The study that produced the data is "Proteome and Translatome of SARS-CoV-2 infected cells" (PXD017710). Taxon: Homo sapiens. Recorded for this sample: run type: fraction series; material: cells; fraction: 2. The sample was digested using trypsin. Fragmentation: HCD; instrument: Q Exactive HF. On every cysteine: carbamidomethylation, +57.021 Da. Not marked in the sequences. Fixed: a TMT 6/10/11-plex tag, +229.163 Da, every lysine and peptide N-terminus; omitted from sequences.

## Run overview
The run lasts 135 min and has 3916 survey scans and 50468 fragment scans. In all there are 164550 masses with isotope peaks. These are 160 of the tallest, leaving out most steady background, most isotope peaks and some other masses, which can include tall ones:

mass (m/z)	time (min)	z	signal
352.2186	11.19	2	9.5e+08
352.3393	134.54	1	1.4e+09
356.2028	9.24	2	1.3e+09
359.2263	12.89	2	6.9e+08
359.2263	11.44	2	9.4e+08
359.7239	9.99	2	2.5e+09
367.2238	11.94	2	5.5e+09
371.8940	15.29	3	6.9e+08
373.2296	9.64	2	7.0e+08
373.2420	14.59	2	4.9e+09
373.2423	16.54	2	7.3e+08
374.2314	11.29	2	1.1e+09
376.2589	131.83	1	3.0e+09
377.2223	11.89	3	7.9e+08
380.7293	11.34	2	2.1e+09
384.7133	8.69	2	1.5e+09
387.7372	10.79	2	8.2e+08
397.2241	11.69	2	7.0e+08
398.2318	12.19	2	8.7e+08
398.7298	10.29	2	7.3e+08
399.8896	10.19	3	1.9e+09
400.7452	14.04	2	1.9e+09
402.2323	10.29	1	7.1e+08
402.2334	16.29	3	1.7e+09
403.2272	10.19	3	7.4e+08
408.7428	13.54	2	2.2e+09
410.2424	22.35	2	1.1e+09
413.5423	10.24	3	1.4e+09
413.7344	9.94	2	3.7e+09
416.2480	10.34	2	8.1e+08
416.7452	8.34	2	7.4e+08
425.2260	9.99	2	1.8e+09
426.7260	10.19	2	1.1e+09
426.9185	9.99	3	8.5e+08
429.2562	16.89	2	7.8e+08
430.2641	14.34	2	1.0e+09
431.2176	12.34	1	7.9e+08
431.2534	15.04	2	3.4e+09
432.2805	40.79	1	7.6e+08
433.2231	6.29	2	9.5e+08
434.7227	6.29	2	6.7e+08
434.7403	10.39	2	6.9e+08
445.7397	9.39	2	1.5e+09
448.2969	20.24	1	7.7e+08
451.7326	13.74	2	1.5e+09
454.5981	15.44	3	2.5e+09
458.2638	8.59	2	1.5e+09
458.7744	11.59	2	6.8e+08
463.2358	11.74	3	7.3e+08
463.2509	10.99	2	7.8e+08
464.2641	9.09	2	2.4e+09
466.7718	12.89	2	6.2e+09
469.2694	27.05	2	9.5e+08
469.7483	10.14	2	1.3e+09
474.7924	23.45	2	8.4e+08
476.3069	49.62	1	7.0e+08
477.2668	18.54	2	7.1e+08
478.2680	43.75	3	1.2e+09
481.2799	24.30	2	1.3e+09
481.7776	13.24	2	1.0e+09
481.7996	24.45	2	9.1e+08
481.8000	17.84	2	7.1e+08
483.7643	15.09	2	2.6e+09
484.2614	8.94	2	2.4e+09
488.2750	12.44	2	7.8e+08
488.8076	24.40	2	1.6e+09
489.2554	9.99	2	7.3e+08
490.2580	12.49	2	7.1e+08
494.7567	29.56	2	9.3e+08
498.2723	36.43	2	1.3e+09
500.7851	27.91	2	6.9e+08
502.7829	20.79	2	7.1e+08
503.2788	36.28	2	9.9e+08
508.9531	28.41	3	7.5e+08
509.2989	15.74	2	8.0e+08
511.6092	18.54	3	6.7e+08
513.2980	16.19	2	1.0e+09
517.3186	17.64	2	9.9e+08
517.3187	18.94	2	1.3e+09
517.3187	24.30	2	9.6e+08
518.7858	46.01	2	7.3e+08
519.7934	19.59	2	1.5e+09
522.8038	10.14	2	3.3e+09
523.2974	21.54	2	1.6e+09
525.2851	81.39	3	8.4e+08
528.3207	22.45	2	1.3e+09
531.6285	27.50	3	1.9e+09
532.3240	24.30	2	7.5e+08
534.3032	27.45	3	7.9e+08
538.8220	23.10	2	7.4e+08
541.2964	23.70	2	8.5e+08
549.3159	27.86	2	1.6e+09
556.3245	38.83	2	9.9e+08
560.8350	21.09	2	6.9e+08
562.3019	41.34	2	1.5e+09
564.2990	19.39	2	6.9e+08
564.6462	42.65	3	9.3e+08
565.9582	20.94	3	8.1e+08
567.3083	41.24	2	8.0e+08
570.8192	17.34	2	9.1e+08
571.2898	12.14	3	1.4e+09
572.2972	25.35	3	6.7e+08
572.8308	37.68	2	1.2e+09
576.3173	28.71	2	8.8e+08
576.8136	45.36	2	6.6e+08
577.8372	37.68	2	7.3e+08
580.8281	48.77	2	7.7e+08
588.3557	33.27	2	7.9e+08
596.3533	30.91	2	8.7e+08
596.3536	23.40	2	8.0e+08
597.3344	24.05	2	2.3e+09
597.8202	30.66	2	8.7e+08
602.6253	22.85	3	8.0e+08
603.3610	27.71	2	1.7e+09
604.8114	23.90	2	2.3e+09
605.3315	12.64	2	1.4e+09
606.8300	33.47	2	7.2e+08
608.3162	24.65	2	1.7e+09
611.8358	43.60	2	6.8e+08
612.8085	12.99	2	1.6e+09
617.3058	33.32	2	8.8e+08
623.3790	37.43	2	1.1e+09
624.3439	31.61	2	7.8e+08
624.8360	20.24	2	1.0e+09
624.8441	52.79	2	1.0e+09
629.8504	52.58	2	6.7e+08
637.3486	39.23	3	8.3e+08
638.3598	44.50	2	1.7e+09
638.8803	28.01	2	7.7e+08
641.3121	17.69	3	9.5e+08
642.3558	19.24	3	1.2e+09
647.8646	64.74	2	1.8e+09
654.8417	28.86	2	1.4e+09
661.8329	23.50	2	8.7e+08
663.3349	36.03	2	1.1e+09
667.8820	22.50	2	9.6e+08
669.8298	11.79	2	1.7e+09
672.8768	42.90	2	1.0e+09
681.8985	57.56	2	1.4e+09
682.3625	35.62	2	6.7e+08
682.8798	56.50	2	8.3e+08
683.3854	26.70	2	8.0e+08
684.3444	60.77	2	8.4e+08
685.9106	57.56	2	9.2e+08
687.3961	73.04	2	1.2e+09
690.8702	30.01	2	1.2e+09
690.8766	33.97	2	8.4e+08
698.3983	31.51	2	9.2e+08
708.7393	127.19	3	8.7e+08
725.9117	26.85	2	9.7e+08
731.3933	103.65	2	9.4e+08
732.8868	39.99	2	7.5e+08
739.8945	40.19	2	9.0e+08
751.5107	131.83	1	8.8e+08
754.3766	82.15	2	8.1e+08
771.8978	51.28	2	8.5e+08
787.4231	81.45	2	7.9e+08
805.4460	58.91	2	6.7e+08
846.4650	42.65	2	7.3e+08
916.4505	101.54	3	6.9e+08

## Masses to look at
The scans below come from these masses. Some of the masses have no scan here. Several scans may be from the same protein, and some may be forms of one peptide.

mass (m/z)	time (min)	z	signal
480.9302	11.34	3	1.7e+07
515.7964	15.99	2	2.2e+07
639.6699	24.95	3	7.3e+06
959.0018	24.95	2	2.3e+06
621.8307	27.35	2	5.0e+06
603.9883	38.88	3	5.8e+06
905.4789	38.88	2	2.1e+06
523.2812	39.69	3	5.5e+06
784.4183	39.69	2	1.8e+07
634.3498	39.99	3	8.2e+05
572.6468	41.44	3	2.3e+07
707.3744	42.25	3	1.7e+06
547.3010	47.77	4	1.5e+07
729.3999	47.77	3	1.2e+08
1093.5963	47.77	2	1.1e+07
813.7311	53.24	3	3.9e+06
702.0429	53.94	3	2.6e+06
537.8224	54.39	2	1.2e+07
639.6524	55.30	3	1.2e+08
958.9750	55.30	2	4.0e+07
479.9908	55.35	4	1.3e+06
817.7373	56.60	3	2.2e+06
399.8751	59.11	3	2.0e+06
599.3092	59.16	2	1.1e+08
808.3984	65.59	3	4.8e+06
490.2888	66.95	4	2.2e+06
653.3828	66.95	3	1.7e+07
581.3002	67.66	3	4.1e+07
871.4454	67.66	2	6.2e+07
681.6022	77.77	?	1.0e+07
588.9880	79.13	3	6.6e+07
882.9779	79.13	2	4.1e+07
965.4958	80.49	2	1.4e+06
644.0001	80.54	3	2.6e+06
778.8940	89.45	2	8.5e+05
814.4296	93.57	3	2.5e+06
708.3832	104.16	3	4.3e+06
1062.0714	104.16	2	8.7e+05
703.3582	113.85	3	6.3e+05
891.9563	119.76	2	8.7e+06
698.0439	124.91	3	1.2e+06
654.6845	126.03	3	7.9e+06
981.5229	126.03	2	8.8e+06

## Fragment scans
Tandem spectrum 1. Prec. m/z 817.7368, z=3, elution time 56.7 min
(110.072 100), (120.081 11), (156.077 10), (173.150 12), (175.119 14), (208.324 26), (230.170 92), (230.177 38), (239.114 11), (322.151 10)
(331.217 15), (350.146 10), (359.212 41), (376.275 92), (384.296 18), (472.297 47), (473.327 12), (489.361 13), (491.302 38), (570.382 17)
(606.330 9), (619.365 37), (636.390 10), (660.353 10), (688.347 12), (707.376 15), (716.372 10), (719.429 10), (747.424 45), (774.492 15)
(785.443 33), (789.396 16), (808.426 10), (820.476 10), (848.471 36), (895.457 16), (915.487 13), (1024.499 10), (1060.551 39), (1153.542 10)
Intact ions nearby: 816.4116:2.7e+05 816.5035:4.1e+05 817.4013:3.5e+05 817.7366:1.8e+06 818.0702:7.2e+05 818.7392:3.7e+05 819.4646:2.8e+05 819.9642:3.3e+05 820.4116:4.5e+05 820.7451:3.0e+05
Ions assigned: 376.275 y1 | 491.302 y2 | 606.330 y3 | 707.376 y4 | 808.426 y5 | 895.457 y6 | 1024.499 y7 | 1153.542 y8 | 359.212 b1 | 472.297 b2 | 619.365 b3 | 747.424 b4 | 848.471 b5 | 1060.551 b7 | 331.217 a1 | 719.429 a4 | 820.476 a5 | 239.114 int. HT | 350.146 int. PDH | 110.072 Imm-H | 120.081 Imm-F | 230.170 intact tag
First choice: ELFQTPDHTEESTTDDK
Posterior probability: 0.99

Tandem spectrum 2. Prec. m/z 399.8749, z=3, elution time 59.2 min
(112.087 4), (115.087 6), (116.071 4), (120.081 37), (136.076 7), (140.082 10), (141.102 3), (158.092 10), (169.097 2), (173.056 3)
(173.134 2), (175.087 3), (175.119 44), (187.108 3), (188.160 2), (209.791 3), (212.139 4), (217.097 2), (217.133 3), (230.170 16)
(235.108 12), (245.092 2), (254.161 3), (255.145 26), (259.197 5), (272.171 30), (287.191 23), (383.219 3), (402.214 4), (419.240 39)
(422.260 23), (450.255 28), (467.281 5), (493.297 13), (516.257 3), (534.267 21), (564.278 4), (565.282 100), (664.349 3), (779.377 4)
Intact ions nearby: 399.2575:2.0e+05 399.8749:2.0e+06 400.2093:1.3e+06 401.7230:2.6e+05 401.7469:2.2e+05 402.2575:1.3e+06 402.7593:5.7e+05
Ions assigned: 175.119 y1 | 272.171 y2 | 419.240 y3 | 534.267 y4 | 287.191 b1 | 450.255 b2 | 565.282 b3 | 664.349 b4 | 779.377 b5 | 158.092 y1-NH3 | 254.161 y2-H2O | 255.145 y2-NH3 | 402.214 y3-NH3 | 516.257 y4-H2O | 259.197 a1 | 422.260 a2 | 112.087 Imm-R-NH3 | 120.081 Imm-F | 136.076 Imm-Y | 230.170 intact tag
First choice: GYDVDFPR
Posterior probability: 0.99

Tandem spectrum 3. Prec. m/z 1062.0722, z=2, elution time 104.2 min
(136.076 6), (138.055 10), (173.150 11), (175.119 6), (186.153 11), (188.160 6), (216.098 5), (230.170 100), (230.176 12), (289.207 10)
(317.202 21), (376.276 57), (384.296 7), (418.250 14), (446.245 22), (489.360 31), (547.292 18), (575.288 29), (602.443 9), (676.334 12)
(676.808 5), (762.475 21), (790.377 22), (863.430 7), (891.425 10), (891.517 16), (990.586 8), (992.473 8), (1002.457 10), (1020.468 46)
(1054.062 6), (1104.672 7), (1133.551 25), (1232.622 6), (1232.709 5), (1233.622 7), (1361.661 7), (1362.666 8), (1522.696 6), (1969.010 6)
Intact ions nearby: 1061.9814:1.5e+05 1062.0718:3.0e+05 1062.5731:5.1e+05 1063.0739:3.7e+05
Ions assigned: 376.276 y1 | 489.360 y2 | 602.443 y3 | 762.475 y4 | 891.517 y5 | 990.586 y6 | 1232.709 y8 | 317.202 b1 | 446.245 b2 | 575.288 b3 | 676.334 b4 | 790.377 b5 | 891.425 b6 | 1020.468 b7 | 1133.551 b8 | 1232.622 b9 | 1361.661 b10 | 1002.457 b7-H2O | 289.207 a1 | 418.250 a2 | 547.292 a3 | 863.430 a6 | 992.473 a7 | 216.098 int. TN | 230.170 intact tag | 1233.622 b9 isotope | 1362.666 b10 isotope
First choice: SEETNTEIVECILK
Posterior probability: 0.99

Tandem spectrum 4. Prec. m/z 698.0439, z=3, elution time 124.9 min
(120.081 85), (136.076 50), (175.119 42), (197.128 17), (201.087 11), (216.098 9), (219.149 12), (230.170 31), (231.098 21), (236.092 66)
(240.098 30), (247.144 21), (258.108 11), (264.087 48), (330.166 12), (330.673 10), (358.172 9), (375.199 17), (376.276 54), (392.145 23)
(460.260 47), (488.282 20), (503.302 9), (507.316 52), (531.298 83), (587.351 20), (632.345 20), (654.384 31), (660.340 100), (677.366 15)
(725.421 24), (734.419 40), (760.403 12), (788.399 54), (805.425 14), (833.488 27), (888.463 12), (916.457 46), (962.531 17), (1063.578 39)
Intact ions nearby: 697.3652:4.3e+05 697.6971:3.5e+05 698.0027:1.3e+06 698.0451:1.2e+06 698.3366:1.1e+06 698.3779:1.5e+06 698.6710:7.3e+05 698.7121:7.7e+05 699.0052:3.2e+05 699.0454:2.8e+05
Ions assigned: 175.119 y1 | 375.199 y3 | 488.282 y4 | 587.351 y5 | 734.419 y6 | 833.488 y7 | 962.531 y8 | 1063.578 y9 | 460.260 b2 | 531.298 b3 | 660.340 b4 | 788.399 b5 | 916.457 b6 | 358.172 y3-NH3 | 503.302 a3 | 632.345 a4 | 760.403 a5 | 888.463 a6 | 201.087 int. EA | 219.149 int. VF-CO | 231.098 int. TE | 240.098 int. EQ-H2O | 247.144 int. VF | 258.108 int. EQ | 330.166 int. TEV | 120.081 Imm-F | 230.170 intact tag
First choice: TEAEQQITEVFVLAER
Posterior probability: 0.99

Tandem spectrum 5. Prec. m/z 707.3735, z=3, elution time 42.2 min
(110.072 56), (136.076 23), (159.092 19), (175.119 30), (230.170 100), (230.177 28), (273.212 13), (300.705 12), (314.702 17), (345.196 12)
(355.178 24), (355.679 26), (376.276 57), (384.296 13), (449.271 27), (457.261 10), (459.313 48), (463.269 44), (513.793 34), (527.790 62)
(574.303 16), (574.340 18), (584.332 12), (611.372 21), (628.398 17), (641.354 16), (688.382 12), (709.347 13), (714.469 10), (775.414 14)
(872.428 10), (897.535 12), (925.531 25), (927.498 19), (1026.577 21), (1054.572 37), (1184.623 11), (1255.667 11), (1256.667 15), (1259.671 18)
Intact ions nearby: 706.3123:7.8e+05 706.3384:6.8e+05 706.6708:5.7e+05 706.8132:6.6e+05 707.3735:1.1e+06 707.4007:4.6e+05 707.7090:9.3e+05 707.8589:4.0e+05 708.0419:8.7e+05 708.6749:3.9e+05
Ions assigned: 376.276 y1 | 628.398 b3 | 314.702 b3++ | 925.531 b6 | 463.269 b6++ | 1054.572 b7 | 527.790 b7++ | 584.332 b8++ | 641.354 b9++ | 459.313 y2-CH4SO | 574.340 y3-CH4SO | 688.382 y4-CH4SO | 775.414 y5-CH4SO | 611.372 b3-NH3 | 897.535 a6 | 1026.577 a7 | 230.170 intact tag
First choice: RIEPAEELNSNDM(+15.99)K
Posterior probability: 0.90

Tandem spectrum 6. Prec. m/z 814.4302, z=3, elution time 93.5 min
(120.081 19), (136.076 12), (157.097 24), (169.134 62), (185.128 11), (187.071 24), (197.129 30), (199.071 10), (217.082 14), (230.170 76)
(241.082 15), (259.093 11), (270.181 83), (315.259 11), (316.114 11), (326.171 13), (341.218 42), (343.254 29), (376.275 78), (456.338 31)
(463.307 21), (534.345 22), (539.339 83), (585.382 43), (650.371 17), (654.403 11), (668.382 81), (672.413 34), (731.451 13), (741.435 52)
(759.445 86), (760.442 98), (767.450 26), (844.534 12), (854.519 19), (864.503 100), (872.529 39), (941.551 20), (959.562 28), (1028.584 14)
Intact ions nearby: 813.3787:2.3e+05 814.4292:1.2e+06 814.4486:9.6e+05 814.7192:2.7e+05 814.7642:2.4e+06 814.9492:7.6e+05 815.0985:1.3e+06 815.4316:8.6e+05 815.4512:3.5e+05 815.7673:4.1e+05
Ions assigned: 376.275 y1 | 539.339 y2 | 668.382 y3 | 767.450 y4 | 864.503 y5 | 343.254 b1 | 456.338 b2 | 585.382 b3 | 672.413 b4 | 759.445 b5 | 872.529 b6 | 959.562 b7 | 650.371 y3-H2O | 654.403 b4-H2O | 741.435 b5-H2O | 854.519 b6-H2O | 941.551 b7-H2O | 1028.584 b8-H2O | 315.259 a1 | 731.451 a5 | 844.534 a6 | 169.134 int. PV-CO | 187.071 int. EG | 197.129 int. PV | 199.071 int. ES-H2O | 217.082 int. ES | 241.082 int. EE-H2O | 259.093 int. EE | 316.114 int. EGE | 326.171 int. EPV | 136.076 Imm-Y | 230.170 intact tag
First choice: LLESSLSSSEGEEPVEYK
Posterior probability: 0.99

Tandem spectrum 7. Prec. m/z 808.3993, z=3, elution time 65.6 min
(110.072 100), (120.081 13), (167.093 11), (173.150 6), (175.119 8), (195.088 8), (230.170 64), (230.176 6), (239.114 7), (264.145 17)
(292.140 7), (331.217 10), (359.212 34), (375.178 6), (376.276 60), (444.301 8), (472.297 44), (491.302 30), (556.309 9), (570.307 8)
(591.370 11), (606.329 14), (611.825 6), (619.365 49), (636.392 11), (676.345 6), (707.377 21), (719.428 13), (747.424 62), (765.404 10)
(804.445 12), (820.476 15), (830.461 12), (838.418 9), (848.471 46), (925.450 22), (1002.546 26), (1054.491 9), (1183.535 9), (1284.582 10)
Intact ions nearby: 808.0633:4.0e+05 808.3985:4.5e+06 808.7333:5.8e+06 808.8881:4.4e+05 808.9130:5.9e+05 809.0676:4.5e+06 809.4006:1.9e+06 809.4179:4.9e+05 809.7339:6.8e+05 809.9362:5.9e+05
Ions assigned: 376.276 y1 | 491.302 y2 | 606.329 y3 | 707.377 y4 | 838.418 y5 | 925.450 y6 | 1054.491 y7 | 1183.535 y8 | 1284.582 y9 | 359.212 b1 | 472.297 b2 | 619.365 b3 | 747.424 b4 | 848.471 b5 | 1002.546 b7 | 570.307 b8++ | 830.461 b5-H2O | 611.825 b9-H2O++ | 676.345 b10-H2O++ | 331.217 a1 | 444.301 a2 | 591.370 a3 | 719.428 a4 | 820.476 a5 | 167.093 int. GH-CO | 195.088 int. GH | 239.114 int. HT | 292.140 int. PGH | 110.072 Imm-H | 120.081 Imm-F | 230.170 intact tag
First choice: ELFQTPGHTEESMTDDK
Posterior probability: 0.99

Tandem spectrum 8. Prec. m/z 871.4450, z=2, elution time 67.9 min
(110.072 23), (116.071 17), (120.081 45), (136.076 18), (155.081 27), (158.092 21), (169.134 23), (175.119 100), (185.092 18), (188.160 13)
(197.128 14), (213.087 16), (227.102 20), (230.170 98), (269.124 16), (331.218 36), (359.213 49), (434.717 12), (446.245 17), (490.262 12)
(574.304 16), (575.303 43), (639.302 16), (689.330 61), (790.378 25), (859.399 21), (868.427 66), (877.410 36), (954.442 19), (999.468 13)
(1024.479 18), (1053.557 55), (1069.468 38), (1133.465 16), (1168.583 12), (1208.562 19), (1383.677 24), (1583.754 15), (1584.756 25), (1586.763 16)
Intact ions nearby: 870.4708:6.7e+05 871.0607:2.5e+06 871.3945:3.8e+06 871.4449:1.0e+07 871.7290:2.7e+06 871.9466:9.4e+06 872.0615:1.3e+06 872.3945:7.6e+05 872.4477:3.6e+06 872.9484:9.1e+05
Ions assigned: 175.119 y1 | 1053.557 y9 | 1168.583 y10 | 1383.677 y12 | 359.213 b1 | 446.245 b2 | 574.304 b3 | 689.330 b4 | 790.378 b5 | 877.410 b6 | 1024.479 b7 | 158.092 y1-NH3 | 859.399 b6-H2O | 1208.562 b9-H2O | 331.218 a1 | 120.081 Imm-F | 230.170 intact tag
First choice: ESQDTSFTTLVER
Posterior probability: 0.99

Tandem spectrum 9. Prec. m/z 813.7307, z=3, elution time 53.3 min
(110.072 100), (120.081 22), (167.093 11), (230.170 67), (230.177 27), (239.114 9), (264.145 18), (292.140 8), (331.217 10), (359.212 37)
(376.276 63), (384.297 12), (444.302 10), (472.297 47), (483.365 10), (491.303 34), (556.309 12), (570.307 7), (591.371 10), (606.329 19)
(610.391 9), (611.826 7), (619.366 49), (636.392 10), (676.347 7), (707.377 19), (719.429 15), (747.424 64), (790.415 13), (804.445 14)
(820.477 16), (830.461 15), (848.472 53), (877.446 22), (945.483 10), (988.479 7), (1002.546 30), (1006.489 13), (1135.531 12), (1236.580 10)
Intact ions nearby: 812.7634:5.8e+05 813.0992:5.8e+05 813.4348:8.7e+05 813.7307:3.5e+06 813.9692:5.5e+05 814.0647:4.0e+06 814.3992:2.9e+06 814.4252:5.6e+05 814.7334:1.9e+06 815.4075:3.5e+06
Against scan 7, the neutral mass is about 15.99 Da heavier. The peaks in common include that scan's b4, b5, b7, b8++, y1, y2, y3 and y4.
Ions assigned: 376.276 y1 | 491.303 y2 | 606.329 y3 | 707.377 y4 | 359.212 b1 | 472.297 b2 | 619.366 b3 | 747.424 b4 | 848.472 b5 | 1002.546 b7 | 570.307 b8++ | 790.415 y5-CH4SO | 877.446 y6-CH4SO | 1006.489 y7-CH4SO | 1135.531 y8-CH4SO | 1236.580 y9-CH4SO | 830.461 b5-H2O | 611.826 b9-H2O++ | 676.347 b10-H2O++ | 331.217 a1 | 444.302 a2 | 591.371 a3 | 719.429 a4 | 820.477 a5 | 239.114 int. HT | 292.140 int. PGH | 110.072 Imm-H | 120.081 Imm-F | 230.170 intact tag
First choice: ELFQTPGHTEESM(+15.99)TDDK
Posterior probability: 0.99

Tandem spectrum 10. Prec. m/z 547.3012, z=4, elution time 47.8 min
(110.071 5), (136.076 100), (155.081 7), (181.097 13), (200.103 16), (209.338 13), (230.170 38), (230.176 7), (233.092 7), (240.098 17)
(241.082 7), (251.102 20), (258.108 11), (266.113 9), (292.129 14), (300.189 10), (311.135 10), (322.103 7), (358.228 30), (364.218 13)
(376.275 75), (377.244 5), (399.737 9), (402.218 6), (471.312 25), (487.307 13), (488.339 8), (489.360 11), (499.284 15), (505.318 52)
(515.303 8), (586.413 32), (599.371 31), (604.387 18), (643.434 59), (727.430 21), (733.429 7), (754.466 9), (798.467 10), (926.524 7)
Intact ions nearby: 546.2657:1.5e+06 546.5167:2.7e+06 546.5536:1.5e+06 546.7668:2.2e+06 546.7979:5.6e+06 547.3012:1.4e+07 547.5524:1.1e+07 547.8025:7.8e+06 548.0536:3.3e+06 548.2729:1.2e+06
Ions assigned: 376.275 y1 | 505.318 y2 | 604.387 y3 | 733.429 y4 | 358.228 b1 | 471.312 b2 | 599.371 b3 | 727.430 b4 | 798.467 b5 | 926.524 b6 | 487.307 y2-H2O | 200.103 int. AAG | 240.098 int. GAE-H2O | 258.108 int. GAE | 230.170 intact tag
First choice: QLQQAQAAGAEQEVEK
Posterior probability: 0.99

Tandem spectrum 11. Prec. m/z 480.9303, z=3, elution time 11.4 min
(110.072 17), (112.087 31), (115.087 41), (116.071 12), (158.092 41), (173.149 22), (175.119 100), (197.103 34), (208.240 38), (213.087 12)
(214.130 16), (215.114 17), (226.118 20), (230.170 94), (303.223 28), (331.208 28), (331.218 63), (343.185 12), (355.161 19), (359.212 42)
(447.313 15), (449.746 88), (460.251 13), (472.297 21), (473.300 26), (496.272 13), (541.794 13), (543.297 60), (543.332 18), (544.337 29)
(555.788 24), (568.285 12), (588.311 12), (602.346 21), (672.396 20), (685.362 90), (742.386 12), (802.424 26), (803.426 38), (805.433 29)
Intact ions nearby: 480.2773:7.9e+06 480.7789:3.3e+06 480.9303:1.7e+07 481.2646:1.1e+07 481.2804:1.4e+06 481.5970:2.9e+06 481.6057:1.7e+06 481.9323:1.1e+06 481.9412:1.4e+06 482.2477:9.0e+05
Ions assigned: 175.119 y1 | 331.208 y3 | 460.251 y4 | 588.311 y5 | 685.362 y6 | 343.185 y6++ | 449.746 y8++ | 331.218 b1 | 543.297 b3 | 555.788 b8++ | 158.092 y1-NH3 | 214.130 y2-H2O | 215.114 y2-NH3 | 303.223 a1 | 213.087 int. PD | 226.118 int. PQ | 355.161 int. PQE | 112.087 Imm-R-NH3 | 230.170 intact tag
First choice: TPDGRPQEVGR
Posterior probability: 0.99

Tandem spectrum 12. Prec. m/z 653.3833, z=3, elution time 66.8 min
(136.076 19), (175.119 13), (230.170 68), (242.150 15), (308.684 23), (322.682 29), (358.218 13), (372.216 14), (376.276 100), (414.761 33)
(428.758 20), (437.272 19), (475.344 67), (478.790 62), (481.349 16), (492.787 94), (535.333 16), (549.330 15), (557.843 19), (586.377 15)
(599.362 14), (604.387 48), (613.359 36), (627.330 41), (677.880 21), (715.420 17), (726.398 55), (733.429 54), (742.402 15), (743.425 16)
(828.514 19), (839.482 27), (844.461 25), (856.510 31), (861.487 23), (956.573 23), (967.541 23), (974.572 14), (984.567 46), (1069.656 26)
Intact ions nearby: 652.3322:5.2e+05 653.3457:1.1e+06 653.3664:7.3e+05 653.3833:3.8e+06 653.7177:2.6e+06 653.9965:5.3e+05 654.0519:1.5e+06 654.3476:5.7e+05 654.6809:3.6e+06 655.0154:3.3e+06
Ions assigned: 376.276 y1 | 475.344 y2 | 604.387 y3 | 733.429 y4 | 861.487 y5 | 974.572 y6 | 322.682 b3++ | 743.425 b4 | 372.216 b4++ | 856.510 b5 | 428.758 b5++ | 984.567 b6 | 492.787 b6++ | 549.330 b7++ | 613.359 b8++ | 677.880 b9++ | 742.402 b10++ | 586.377 y3-H2O | 715.420 y4-H2O | 844.461 y5-NH3 | 599.362 y8-H2O++ | 627.330 b3-NH3 | 726.398 b4-NH3 | 839.482 b5-NH3 | 967.541 b6-NH3 | 828.514 a5 | 956.573 a6 | 242.150 int. LQ | 230.170 intact tag
First choice: EREVLQLQEEVK
Posterior probability: 0.98

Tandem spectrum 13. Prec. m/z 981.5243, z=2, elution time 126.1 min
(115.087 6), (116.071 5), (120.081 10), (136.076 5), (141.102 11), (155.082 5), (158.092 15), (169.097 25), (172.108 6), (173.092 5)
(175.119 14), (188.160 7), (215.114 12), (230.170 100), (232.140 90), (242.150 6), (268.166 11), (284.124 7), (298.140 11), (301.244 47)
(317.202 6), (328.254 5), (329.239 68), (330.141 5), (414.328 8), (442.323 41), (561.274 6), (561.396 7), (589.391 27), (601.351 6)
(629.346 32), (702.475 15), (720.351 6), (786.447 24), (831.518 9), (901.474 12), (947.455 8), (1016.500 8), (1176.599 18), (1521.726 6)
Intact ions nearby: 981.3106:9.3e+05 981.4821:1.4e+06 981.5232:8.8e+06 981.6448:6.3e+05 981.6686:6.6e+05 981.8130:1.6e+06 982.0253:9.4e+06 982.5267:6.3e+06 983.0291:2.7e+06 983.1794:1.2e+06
Ions assigned: 175.119 y1 | 232.140 y2 | 786.447 y8 | 901.474 y9 | 1016.500 y10 | 329.239 b1 | 442.323 b2 | 589.391 b3 | 702.475 b4 | 831.518 b5 | 1176.599 b8 | 158.092 y1-NH3 | 215.114 y2-NH3 | 330.141 y3-NH3 | 301.244 a1 | 414.328 a2 | 561.396 a3 | 242.150 int. VAA | 120.081 Imm-F | 230.170 intact tag
First choice: VIFLEDDDVAAVVDGR
Posterior probability: 0.99

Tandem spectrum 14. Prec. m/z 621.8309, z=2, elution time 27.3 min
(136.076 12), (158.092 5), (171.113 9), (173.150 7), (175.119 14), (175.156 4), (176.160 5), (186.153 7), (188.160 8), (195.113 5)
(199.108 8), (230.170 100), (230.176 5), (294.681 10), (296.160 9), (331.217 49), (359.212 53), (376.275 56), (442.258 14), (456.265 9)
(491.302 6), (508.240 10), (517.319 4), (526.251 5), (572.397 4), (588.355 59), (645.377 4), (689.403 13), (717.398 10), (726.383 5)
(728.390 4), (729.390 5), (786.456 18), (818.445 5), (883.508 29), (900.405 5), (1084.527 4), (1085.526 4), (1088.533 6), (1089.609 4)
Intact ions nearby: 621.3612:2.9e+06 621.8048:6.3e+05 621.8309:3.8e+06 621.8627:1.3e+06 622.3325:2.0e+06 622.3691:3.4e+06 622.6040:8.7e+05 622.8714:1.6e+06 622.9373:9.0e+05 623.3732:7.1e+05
Ions assigned: 175.119 y1 | 900.405 y8 | 517.319 b3 | 588.355 b4 | 717.398 b5 | 818.445 b6 | 158.092 y1-NH3 | 689.403 a5 | 136.076 Imm-Y | 230.170 intact tag
First choice: LSSAETYSR
Posterior probability: 0.99

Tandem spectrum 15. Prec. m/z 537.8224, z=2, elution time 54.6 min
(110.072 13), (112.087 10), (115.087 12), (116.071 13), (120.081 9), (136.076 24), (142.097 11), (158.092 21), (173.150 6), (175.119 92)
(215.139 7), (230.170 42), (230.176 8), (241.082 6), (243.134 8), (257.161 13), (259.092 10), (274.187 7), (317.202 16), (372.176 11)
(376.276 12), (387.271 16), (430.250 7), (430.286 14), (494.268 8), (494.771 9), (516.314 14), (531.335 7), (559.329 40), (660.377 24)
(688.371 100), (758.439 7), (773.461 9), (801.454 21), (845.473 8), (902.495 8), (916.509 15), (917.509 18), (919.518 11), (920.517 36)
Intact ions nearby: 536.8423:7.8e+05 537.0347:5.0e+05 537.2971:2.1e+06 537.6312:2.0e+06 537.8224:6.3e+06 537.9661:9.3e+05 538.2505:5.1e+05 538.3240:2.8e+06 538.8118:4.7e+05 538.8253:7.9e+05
Ions assigned: 175.119 y1 | 274.187 y2 | 387.271 y3 | 516.314 y4 | 758.439 y6 | 317.202 b1 | 430.286 b2 | 559.329 b3 | 688.371 b4 | 801.454 b5 | 158.092 y1-NH3 | 257.161 y2-NH3 | 531.335 a3 | 660.377 a4 | 773.461 a5 | 215.139 int. IE-CO | 241.082 int. EE-H2O | 243.134 int. IE | 259.092 int. EE | 372.176 int. IEE | 112.087 Imm-R-NH3 | 230.170 intact tag
First choice: SIEEIVR
Posterior probability: 0.99

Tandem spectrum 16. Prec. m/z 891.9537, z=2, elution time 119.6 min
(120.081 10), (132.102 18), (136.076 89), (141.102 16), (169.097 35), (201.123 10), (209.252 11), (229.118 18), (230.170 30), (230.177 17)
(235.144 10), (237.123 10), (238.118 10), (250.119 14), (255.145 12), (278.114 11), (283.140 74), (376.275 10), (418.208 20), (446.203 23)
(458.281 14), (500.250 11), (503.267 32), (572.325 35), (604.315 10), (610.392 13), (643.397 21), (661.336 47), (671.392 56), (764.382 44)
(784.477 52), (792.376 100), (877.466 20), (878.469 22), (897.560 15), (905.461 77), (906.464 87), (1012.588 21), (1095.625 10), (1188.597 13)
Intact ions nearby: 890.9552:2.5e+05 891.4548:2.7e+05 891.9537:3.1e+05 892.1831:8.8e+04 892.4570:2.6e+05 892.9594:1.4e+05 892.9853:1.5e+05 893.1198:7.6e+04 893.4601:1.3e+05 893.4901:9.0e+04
Ions assigned: 458.281 b2 | 572.325 b3 | 671.392 b4 | 784.477 b5 | 897.560 b6 | 1012.588 b7 | 1095.625 b8-H2O | 643.397 a4 | 136.076 Imm-Y | 230.170 intact tag
First choice: LDNVLLDTYQDASS
Posterior probability: 0.90
Likely co-fragmented peptide: TGDTGMLPANYVEAI (2+, m/z 890.95): 132.102 y1 | 503.267 b3 | 604.315 b4 | 661.336 b5 | 792.376 b6 | 905.461 b7

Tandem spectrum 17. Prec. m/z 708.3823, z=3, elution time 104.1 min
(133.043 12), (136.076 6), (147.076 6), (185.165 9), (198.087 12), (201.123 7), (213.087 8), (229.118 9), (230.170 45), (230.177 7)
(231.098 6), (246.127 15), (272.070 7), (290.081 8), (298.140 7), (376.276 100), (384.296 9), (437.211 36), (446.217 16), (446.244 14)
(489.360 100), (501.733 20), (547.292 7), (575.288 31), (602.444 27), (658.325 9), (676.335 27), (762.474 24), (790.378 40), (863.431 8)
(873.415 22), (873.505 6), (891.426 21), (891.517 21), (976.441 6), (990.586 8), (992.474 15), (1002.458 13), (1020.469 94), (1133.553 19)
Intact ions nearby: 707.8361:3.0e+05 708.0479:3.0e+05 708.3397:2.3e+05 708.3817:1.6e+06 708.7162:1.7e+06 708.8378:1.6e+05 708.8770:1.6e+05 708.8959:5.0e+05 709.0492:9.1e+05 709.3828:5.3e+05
Same neutral mass as scan 3, at another charge and at about the same time. Shared peaks include that scan's b7, b8, y1, y2, y3, y4, y5 and y6.
Ions assigned: 376.276 y1 | 489.360 y2 | 602.444 y3 | 762.474 y4 | 891.517 y5 | 990.586 y6 | 446.244 b2 | 575.288 b3 | 676.335 b4 | 790.378 b5 | 891.426 b6 | 1020.469 b7 | 1133.553 b8 | 873.505 y5-H2O | 658.325 b4-H2O | 873.415 b6-H2O | 1002.458 b7-H2O | 547.292 a3 | 863.431 a6 | 992.474 a7 | 201.123 int. VE-CO | 213.087 int. ET-H2O | 229.118 int. VE | 231.098 int. ET | 272.070 int. EC-H2O | 290.081 int. EC | 133.043 Imm-C(cam) | 230.170 intact tag
First choice: SEETNTEIVECILK
Posterior probability: 0.99

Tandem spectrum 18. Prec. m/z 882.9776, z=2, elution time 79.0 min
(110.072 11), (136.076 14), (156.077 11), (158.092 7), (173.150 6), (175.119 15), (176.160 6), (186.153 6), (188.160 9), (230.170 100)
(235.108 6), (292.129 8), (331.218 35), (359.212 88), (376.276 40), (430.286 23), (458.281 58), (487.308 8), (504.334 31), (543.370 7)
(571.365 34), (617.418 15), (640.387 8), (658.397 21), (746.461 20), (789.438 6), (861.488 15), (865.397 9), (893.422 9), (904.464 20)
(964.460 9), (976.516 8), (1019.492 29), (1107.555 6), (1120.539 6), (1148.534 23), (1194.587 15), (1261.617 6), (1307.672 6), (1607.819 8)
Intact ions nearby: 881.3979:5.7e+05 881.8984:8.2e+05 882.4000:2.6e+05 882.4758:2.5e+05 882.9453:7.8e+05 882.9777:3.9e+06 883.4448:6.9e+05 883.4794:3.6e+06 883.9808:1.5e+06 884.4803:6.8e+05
Ions assigned: 376.276 y1 | 504.334 y2 | 617.418 y3 | 746.461 y4 | 861.488 y5 | 976.516 y6 | 1107.555 y7 | 1194.587 y8 | 1307.672 y9 | 359.212 b1 | 458.281 b2 | 571.365 b3 | 658.397 b4 | 789.438 b5 | 904.464 b6 | 1019.492 b7 | 1148.534 b8 | 1261.617 b9 | 487.308 y2-NH3 | 640.387 b4-H2O | 331.218 a1 | 430.286 a2 | 543.370 a3 | 1120.539 a8 | 230.170 intact tag
First choice: EVLSMDDEIQK
Posterior probability: 0.99

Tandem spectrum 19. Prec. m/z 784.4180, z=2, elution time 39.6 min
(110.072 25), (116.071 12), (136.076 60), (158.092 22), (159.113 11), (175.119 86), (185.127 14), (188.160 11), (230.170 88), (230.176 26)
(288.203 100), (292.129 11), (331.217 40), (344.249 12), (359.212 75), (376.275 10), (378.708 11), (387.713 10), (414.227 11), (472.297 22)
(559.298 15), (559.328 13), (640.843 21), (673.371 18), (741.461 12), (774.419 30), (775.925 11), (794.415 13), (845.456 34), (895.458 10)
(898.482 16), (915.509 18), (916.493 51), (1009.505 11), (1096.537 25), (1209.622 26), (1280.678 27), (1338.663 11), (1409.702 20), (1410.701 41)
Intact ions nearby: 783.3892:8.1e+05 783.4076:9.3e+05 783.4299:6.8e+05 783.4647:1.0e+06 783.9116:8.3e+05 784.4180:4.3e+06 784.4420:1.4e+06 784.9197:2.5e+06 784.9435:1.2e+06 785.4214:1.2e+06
Ions assigned: 175.119 y1 | 794.415 y7 | 895.458 y8 | 1009.505 y9 | 1096.537 y10 | 1209.622 y11 | 359.212 b1 | 472.297 b2 | 559.328 b3 | 673.371 b4 | 774.419 b5 | 845.456 b6 | 916.493 b7 | 158.092 y1-NH3 | 898.482 b7-H2O | 331.217 a1 | 292.129 int. YQ | 136.076 Imm-Y | 230.170 intact tag
First choice: ELSNTAAYQSVR
Posterior probability: 0.99

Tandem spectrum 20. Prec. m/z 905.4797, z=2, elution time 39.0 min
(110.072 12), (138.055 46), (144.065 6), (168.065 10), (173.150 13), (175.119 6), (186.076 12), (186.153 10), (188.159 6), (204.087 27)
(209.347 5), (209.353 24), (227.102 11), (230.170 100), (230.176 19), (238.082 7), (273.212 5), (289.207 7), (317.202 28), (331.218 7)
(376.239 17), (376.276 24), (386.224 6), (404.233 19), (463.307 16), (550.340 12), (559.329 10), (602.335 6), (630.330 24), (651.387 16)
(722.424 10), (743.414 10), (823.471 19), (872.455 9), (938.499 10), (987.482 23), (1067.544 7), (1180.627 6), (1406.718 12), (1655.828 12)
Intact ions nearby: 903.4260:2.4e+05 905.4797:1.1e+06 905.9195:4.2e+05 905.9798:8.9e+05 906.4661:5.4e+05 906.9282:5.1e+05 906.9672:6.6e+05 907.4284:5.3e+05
Ions assigned: 376.276 y1 | 463.307 y2 | 550.340 y3 | 651.387 y4 | 722.424 y5 | 823.471 y6 | 938.499 y7 | 1067.544 y8 | 1180.627 y9 | 1406.718 y11 | 317.202 b1 | 404.233 b2 | 630.330 b4 | 743.414 b5 | 872.455 b6 | 987.482 b7 | 386.224 b2-H2O | 289.207 a1 | 376.239 a2 | 602.335 a4 | 227.102 int. PE | 230.170 intact tag
First choice: SSPELEDTATSSK
Posterior probability: 0.99

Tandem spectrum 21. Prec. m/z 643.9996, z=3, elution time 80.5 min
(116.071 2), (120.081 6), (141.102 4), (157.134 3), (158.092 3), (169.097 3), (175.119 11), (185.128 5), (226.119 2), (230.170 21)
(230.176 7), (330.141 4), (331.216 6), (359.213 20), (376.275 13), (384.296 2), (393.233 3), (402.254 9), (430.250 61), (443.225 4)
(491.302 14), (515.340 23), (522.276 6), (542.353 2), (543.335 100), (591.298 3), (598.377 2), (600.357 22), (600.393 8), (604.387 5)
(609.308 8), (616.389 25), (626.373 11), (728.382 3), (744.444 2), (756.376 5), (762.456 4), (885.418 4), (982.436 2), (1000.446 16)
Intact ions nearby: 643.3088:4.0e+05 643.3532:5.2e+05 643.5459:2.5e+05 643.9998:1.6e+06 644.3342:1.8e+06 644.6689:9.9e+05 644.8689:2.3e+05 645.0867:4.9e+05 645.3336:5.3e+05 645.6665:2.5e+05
Ions assigned: 376.275 y1 | 491.302 y2 | 604.387 y3 | 762.456 y5 | 393.233 b1 | 522.276 b2 | 609.308 b3 | 756.376 b4 | 885.418 b5 | 1000.446 b6 | 744.444 y5-H2O | 591.298 b3-H2O | 982.436 b6-H2O | 728.382 a4 | 226.119 int. PAG | 120.081 Imm-F | 230.170 intact tag
First choice: YESFEDPAGTIDK
Posterior probability: 0.99

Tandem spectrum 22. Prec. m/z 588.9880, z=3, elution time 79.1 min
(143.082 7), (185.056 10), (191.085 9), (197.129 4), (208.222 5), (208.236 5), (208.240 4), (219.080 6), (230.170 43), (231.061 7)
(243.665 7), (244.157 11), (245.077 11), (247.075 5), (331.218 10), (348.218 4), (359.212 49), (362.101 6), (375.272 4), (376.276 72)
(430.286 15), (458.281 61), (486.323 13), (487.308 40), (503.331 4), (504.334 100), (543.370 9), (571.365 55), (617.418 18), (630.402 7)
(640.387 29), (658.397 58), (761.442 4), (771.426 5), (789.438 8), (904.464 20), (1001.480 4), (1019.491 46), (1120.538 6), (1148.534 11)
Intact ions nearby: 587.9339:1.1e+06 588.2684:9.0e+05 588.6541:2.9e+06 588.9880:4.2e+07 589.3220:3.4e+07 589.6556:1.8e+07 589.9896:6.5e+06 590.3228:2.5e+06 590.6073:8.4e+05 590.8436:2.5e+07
Same neutral mass as scan 18, at another charge and at about the same time. Recurring here: scan 18's b4, b5, b6, b7, b8, y1, y2 and y3.
Ions assigned: 376.276 y1 | 504.334 y2 | 617.418 y3 | 359.212 b1 | 458.281 b2 | 571.365 b3 | 658.397 b4 | 789.438 b5 | 904.464 b6 | 1019.491 b7 | 1148.534 b8 | 486.323 y2-H2O | 487.308 y2-NH3 | 244.157 y2-NH3++ | 640.387 b4-H2O | 771.426 b5-H2O | 1001.480 b7-H2O | 331.218 a1 | 430.286 a2 | 543.370 a3 | 630.402 a4 | 761.442 a5 | 1120.538 a8 | 191.085 int. SM-CO | 219.080 int. SM | 231.061 int. DD | 245.077 int. DE | 247.075 int. MD | 362.101 int. MDD | 230.170 intact tag
First choice: EVLSMDDEIQK
Posterior probability: 0.99

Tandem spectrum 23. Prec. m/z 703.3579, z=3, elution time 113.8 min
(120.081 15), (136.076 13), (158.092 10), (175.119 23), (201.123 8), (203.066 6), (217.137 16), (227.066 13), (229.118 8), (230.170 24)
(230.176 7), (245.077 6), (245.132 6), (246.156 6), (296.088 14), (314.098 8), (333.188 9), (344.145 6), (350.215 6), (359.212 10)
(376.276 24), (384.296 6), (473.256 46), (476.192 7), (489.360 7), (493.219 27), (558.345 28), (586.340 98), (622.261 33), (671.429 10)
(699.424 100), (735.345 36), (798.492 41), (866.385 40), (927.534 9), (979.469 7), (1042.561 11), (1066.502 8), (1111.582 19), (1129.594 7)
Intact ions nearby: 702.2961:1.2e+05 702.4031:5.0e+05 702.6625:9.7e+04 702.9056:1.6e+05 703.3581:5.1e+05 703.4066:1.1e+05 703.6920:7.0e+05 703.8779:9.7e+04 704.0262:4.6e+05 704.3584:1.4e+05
Ions assigned: 175.119 y1 | 246.156 y2 | 333.188 y3 | 493.219 y4 | 622.261 y5 | 735.345 y6 | 866.385 y7 | 979.469 y8 | 1066.502 y9 | 359.212 b1 | 473.256 b2 | 586.340 b3 | 699.424 b4 | 798.492 b5 | 927.534 b6 | 1042.561 b7 | 1129.594 b8 | 158.092 y1-NH3 | 476.192 y4-NH3 | 1111.582 b8-H2O | 558.345 a3 | 671.429 a4 | 201.123 int. SL | 203.066 int. DS | 217.137 int. LM-CO | 227.066 int. ED-H2O | 229.118 int. VE | 245.077 int. ED | 245.132 int. LM | 344.145 int. VED | 230.170 intact tag
First choice: ENLLVEDSLMIECSAR
Posterior probability: 0.99

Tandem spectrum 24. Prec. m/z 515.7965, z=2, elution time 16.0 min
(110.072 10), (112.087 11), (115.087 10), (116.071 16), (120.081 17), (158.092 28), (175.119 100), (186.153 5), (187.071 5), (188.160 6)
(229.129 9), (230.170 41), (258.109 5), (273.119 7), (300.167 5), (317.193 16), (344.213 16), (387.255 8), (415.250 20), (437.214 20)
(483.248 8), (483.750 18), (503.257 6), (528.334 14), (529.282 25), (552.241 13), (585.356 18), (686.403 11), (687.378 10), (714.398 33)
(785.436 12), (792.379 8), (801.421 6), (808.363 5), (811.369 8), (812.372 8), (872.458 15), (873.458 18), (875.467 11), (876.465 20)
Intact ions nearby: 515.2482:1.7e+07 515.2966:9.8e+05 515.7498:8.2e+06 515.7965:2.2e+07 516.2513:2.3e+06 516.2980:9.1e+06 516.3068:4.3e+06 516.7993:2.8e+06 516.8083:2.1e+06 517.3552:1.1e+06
Ions assigned: 175.119 y1 | 317.193 y3 | 503.257 y5 | 687.378 y7 | 344.213 b1 | 415.250 b2 | 528.334 b3 | 585.356 b4 | 714.398 b5 | 785.436 b6 | 158.092 y1-NH3 | 229.129 y2-NH3 | 300.167 y3-NH3 | 387.255 a2 | 686.403 a5 | 187.071 int. GE | 258.109 int. GEA | 112.087 Imm-R-NH3 | 230.170 intact tag
First choice: NALGEAAR
Posterior probability: 0.99

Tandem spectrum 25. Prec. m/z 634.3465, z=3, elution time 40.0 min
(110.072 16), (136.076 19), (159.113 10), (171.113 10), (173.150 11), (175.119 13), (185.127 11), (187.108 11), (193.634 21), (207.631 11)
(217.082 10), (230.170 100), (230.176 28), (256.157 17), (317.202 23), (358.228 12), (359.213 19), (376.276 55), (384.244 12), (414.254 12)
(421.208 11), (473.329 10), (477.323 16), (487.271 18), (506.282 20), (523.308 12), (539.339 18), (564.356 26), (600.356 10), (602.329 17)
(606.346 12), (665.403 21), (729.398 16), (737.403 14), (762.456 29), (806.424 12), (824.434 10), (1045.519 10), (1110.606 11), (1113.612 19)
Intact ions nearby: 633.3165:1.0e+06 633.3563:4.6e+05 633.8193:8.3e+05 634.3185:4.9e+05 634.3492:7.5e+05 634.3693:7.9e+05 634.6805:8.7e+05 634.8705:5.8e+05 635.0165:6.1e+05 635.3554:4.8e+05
Ions assigned: 376.276 y1 | 477.323 y2 | 564.356 y3 | 665.403 y4 | 762.456 y5 | 317.202 b1 | 414.254 b2 | 737.403 b5 | 824.434 b6 | 806.424 b6-H2O | 421.208 int. PPPE | 230.170 intact tag
First choice: SPPPESVDTPTSTK
Posterior probability: 0.99

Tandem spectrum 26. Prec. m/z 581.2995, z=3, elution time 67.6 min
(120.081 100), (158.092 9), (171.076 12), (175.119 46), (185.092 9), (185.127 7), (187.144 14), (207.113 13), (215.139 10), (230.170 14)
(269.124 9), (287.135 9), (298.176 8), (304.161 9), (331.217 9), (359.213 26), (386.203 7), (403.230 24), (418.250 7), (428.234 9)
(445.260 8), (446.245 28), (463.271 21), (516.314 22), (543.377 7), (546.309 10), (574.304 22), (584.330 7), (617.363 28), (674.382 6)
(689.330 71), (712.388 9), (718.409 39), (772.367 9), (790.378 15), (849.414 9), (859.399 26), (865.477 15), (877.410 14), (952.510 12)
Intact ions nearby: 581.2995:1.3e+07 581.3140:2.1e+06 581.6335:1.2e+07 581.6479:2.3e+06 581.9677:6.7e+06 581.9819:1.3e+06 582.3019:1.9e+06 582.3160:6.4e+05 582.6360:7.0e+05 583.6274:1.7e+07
Same neutral mass as scan 8, at another charge and at about the same time. The peaks in common include scan 8's b1, b2, b3, b4, b5, b6 and y1.
Ions assigned: 175.119 y1 | 304.161 y2 | 403.230 y3 | 516.314 y4 | 617.363 y5 | 718.409 y6 | 865.477 y7 | 952.510 y8 | 359.213 b1 | 446.245 b2 | 574.304 b3 | 689.330 b4 | 790.378 b5 | 877.410 b6 | 158.092 y1-NH3 | 287.135 y2-NH3 | 386.203 y3-NH3 | 428.234 b2-H2O | 772.367 b5-H2O | 859.399 b6-H2O | 331.217 a1 | 418.250 a2 | 546.309 a3 | 849.414 a6 | 187.144 int. TL-CO | 215.139 int. TL | 120.081 Imm-F | 230.170 intact tag
First choice: ESQDTSFTTLVER
Posterior probability: 0.99

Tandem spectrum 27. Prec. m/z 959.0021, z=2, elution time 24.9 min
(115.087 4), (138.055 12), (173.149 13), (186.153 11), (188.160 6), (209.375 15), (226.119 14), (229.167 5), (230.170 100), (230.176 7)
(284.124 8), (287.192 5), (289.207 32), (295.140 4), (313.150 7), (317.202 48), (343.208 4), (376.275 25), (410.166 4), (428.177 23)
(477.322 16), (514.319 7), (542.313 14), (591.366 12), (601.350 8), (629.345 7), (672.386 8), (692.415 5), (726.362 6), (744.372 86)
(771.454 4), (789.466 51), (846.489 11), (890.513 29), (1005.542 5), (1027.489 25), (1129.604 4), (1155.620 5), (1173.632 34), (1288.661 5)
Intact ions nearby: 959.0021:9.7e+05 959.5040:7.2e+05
Ions assigned: 376.275 y1 | 477.322 y2 | 591.366 y3 | 692.415 y4 | 789.466 y5 | 890.513 y6 | 1005.542 y7 | 1173.632 y9 | 1288.661 y10 | 317.202 b1 | 542.313 b3 | 629.345 b4 | 744.372 b5 | 1027.489 b8 | 771.454 y5-H2O | 1155.620 y9-H2O | 726.362 b5-H2O | 289.207 a1 | 514.319 a3 | 601.350 a4 | 226.119 int. PQ | 284.124 int. DPA | 295.140 int. PQS-H2O | 313.150 int. PQS | 428.177 int. PQSD | 230.170 intact tag
First choice: SPQSDPADTPTNTK
Posterior probability: 0.99

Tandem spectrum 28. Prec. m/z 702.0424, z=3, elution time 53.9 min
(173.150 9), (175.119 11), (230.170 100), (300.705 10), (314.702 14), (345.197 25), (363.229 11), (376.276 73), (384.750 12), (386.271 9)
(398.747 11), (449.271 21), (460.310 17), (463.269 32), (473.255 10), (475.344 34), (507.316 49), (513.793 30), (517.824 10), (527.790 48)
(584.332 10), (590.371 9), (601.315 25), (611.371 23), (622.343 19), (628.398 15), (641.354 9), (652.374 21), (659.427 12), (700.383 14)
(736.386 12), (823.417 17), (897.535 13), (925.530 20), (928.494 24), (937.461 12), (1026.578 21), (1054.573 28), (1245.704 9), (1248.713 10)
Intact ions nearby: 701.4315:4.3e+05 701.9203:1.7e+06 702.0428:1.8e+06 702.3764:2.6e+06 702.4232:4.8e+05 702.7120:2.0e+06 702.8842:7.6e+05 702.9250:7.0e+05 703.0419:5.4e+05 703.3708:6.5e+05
Relative to scan 5, this peptide measures about 15.99 Da lighter. The peaks in common include scan 5's b3++, b6, b6++, b7, b7++, b8++, b9++ and y1.
Ions assigned: 376.276 y1 | 507.316 y2 | 622.343 y3 | 736.386 y4 | 823.417 y5 | 937.461 y6 | 386.271 b1 | 628.398 b3 | 314.702 b3++ | 363.229 b4++ | 398.747 b5++ | 925.530 b6 | 463.269 b6++ | 1054.573 b7 | 527.790 b7++ | 584.332 b8++ | 641.354 b9++ | 611.371 b3-NH3 | 897.535 a6 | 1026.578 a7 | 230.170 intact tag
First choice: RIEPAEELNSNDMK
Posterior probability: 0.99

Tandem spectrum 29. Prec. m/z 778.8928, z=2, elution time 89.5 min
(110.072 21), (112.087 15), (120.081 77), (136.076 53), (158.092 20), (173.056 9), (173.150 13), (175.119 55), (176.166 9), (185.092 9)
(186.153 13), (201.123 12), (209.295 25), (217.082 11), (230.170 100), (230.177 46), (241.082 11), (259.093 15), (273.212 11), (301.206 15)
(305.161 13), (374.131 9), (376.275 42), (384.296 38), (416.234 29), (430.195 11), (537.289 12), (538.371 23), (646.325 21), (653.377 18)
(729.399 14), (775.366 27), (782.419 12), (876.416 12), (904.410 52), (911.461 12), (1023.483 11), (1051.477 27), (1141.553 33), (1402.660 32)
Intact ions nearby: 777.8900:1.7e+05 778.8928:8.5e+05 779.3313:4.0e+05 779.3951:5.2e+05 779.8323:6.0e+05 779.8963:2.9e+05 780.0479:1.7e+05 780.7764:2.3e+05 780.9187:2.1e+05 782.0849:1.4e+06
Ions assigned: 175.119 y1 | 653.377 y5 | 782.419 y6 | 911.461 y7 | 1141.553 y9 | 301.206 b1 | 416.234 b2 | 646.325 b4 | 775.366 b5 | 904.410 b6 | 1051.477 b7 | 158.092 y1-NH3 | 305.161 y2-NH3 | 1023.483 y8-NH3 | 273.212 a1 | 876.416 a6 | 217.082 int. DT | 241.082 int. EE-H2O | 259.093 int. EE | 112.087 Imm-R-NH3 | 120.081 Imm-F | 230.170 intact tag
First choice: ADTEEEFLAFR
Posterior probability: 0.99

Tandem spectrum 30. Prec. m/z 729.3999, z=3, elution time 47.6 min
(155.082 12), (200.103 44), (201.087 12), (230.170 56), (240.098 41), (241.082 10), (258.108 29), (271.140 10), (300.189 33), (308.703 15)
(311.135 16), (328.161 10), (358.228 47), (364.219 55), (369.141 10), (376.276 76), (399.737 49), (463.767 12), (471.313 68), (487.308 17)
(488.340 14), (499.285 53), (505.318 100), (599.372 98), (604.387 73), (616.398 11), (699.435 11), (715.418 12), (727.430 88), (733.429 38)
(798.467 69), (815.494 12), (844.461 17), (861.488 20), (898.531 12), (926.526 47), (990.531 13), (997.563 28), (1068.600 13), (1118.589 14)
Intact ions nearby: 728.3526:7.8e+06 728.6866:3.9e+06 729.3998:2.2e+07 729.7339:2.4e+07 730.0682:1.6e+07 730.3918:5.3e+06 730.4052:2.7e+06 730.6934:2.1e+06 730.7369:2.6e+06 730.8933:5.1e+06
The same neutral mass as scan 10, at another charge and at about the same time. Recurring here: scan 10's b3, b4, b5, b6, y1, y2, y3 and y4.
Ions assigned: 376.276 y1 | 505.318 y2 | 604.387 y3 | 733.429 y4 | 861.488 y5 | 990.531 y6 | 1118.589 y8 | 358.228 b1 | 471.313 b2 | 599.372 b3 | 727.430 b4 | 798.467 b5 | 926.526 b6 | 997.563 b7 | 1068.600 b8 | 487.308 y2-H2O | 715.418 y4-H2O | 844.461 y5-NH3 | 699.435 a4 | 898.531 a6 | 200.103 int. QA | 201.087 int. AE | 240.098 int. EQ-H2O | 258.108 int. EQ | 271.140 int. AQA | 328.161 int. QQA | 230.170 intact tag
First choice: QLQQAQAAGAEQEVEK
Posterior probability: 0.99

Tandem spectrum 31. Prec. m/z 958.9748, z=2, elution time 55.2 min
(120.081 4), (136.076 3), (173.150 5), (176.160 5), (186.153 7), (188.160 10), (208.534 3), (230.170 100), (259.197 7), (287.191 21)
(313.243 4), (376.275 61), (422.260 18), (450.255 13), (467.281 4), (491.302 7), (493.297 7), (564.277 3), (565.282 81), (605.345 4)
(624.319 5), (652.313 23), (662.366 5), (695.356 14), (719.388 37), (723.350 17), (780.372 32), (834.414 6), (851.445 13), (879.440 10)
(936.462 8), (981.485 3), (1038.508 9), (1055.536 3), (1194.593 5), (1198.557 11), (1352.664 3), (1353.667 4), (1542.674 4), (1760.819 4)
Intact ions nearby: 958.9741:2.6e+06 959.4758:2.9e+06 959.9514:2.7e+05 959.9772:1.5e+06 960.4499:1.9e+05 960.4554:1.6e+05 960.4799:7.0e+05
Ions assigned: 376.275 y1 | 491.302 y2 | 605.345 y3 | 662.366 y4 | 719.388 y5 | 834.414 y6 | 981.485 y7 | 1038.508 y8 | 1194.593 y10 | 1352.664 y12 | 287.191 b1 | 450.255 b2 | 565.282 b3 | 652.313 b4 | 723.350 b5 | 780.372 b6 | 879.440 b7 | 936.462 b8 | 1198.557 b10 | 624.319 y11-H2O++ | 259.197 a1 | 422.260 a2 | 695.356 a5 | 851.445 a7 | 120.081 Imm-F | 136.076 Imm-Y | 230.170 intact tag | 1353.667 y12 isotope
First choice: GYDSAGVGFDGGNDK
Posterior probability: 0.99

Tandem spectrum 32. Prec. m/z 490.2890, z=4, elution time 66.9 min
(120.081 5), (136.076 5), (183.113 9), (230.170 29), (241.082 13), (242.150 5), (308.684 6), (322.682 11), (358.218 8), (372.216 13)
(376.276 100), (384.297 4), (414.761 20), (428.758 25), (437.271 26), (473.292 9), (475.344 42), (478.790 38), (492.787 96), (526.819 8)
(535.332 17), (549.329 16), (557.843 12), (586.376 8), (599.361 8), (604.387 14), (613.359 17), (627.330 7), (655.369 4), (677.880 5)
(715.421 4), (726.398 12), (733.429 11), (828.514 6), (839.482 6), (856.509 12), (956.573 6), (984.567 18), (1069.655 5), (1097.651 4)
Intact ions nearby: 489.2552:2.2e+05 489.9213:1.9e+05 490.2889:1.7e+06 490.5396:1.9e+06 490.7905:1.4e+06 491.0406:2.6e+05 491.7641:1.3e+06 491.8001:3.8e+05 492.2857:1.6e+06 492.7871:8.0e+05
The same neutral mass as scan 12, at another charge and at about the same time. Recurring here: that scan's b6++, b7++, b8++, b9++, y1, y2, y3 and y4.
Ions assigned: 376.276 y1 | 475.344 y2 | 604.387 y3 | 733.429 y4 | 322.682 b3++ | 372.216 b4++ | 856.509 b5 | 428.758 b5++ | 984.567 b6 | 492.787 b6++ | 1097.651 b7 | 549.329 b7++ | 613.359 b8++ | 677.880 b9++ | 586.376 y3-H2O | 715.421 y4-H2O | 599.361 y8-H2O++ | 627.330 b3-NH3 | 726.398 b4-NH3 | 839.482 b5-NH3 | 828.514 a5 | 956.573 a6 | 1069.655 a7 | 242.150 int. LQ | 230.170 intact tag
First choice: EREVLQLQEEVK
Posterior probability: 0.98

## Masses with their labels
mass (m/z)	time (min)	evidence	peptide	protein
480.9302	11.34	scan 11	TPDGRPQEVGR	ITGA5
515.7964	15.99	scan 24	NALGEAAR	HSPA14
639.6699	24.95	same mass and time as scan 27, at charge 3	SPQSDPADTPTNTK	MKI67
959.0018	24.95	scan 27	SPQSDPADTPTNTK	MKI67
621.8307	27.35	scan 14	LSSAETYSR	NBEAL2
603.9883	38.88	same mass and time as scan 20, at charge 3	SSPELEDTATSSK	MKI67
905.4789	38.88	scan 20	SSPELEDTATSSK	MKI67
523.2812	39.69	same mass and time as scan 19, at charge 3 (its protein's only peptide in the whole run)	ELSNTAAYQSVR	SIAE (rests on one peptide)
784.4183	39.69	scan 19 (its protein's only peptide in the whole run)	ELSNTAAYQSVR	SIAE (rests on one peptide)
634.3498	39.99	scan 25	SPPPESVDTPTSTK	MKI67
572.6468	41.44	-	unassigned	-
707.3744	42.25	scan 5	RIEPAEELNSNDM(+15.99)K	MKI67
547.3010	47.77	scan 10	QLQQAQAAGAEQEVEK	FEN1
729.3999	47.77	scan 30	QLQQAQAAGAEQEVEK	FEN1
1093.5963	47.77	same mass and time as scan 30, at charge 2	QLQQAQAAGAEQEVEK	FEN1
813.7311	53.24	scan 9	ELFQTPGHTEESM(+15.99)TDDK	MKI67
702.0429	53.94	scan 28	RIEPAEELNSNDMK	MKI67
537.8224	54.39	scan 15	SIEEIVR	FEN1
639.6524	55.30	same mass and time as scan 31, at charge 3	GYDSAGVGFDGGNDK	GFPT1
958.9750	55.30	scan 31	GYDSAGVGFDGGNDK	GFPT1
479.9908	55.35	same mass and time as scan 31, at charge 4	GYDSAGVGFDGGNDK	GFPT1
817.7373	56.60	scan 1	ELFQTPDHTEESTTDDK	MKI67
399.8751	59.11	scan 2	GYDVDFPR	GFPT1 (or a close relative)
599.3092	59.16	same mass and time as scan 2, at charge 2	GYDVDFPR	GFPT1 (or a close relative)
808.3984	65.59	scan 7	ELFQTPGHTEESMTDDK	MKI67
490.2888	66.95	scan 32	EREVLQLQEEVK	MRPS26
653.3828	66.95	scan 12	EREVLQLQEEVK	MRPS26
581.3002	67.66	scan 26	ESQDTSFTTLVER	GFPT1
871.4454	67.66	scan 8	ESQDTSFTTLVER	GFPT1
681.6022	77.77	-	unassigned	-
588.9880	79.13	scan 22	EVLSMDDEIQK	GFPT1
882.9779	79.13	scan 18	EVLSMDDEIQK	GFPT1
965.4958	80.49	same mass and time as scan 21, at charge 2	YESFEDPAGTIDK	NBEAL2
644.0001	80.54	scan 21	YESFEDPAGTIDK	NBEAL2
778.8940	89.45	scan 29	ADTEEEFLAFR	MKI67
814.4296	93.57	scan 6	LLESSLSSSEGEEPVEYK	ITGA5
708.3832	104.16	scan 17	SEETNTEIVECILK	MKI67
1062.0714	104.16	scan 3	SEETNTEIVECILK	MKI67
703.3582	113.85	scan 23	ENLLVEDSLMIECSAR	HSPA14
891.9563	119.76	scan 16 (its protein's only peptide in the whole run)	LDNVLLDTYQDASS	SEPSECS (rests on one peptide)
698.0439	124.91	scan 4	TEAEQQITEVFVLAER	MKI67
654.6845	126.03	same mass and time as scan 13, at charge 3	VIFLEDDDVAAVVDGR	GFPT1
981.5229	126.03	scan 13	VIFLEDDDVAAVVDGR	GFPT1

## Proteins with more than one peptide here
- Scans 1, 3, 4, 5, 7, 9, 17, 20, 25, 27, 28 and 29: 9 peptides of Proliferation marker protein Ki-67 (MKI67, P46013). These scans cover residues 893-906, 1131-1144, 1762-1772, 1861-1874, 1959-1975, 2081-2097, 2827-2839, 3058-3071 and 3099-3114 of its 3256 residues.
- Scans 2, 8, 13, 18, 22, 26 and 31: 5 peptides of Glutamine--fructose-6-phosphate aminotransferase [isomerizing] 1 (GFPT1, Q06210). These scans cover residues 34-48, 164-176, 291-306, 537-547 and 683-690 of its 699 residues. 1 of the peptides could also come from a close relative.
- Scans 6 and 11: 2 peptides of Integrin alpha-5 (ITGA5, P08648). These scans cover residues 120-137 and 354-364 of its 1049 residues.
- Scans 10, 15 and 30: 2 peptides of Flap endonuclease 1 (FEN1, P39748). These scans cover residues 110-125 and 255-261 of its 380 residues.
- Scans 14 and 21: 2 peptides of Neurobeachin-like protein 2 (NBEAL2, Q6ZNJ1). These scans cover residues 1829-1837 and 2141-2153 of its 2754 residues.
- Scans 23 and 24: 2 peptides of Heat shock 70 kDa protein 14 (HSPA14, Q0VDF9). These scans cover residues 153-160 and 382-397 of its 509 residues.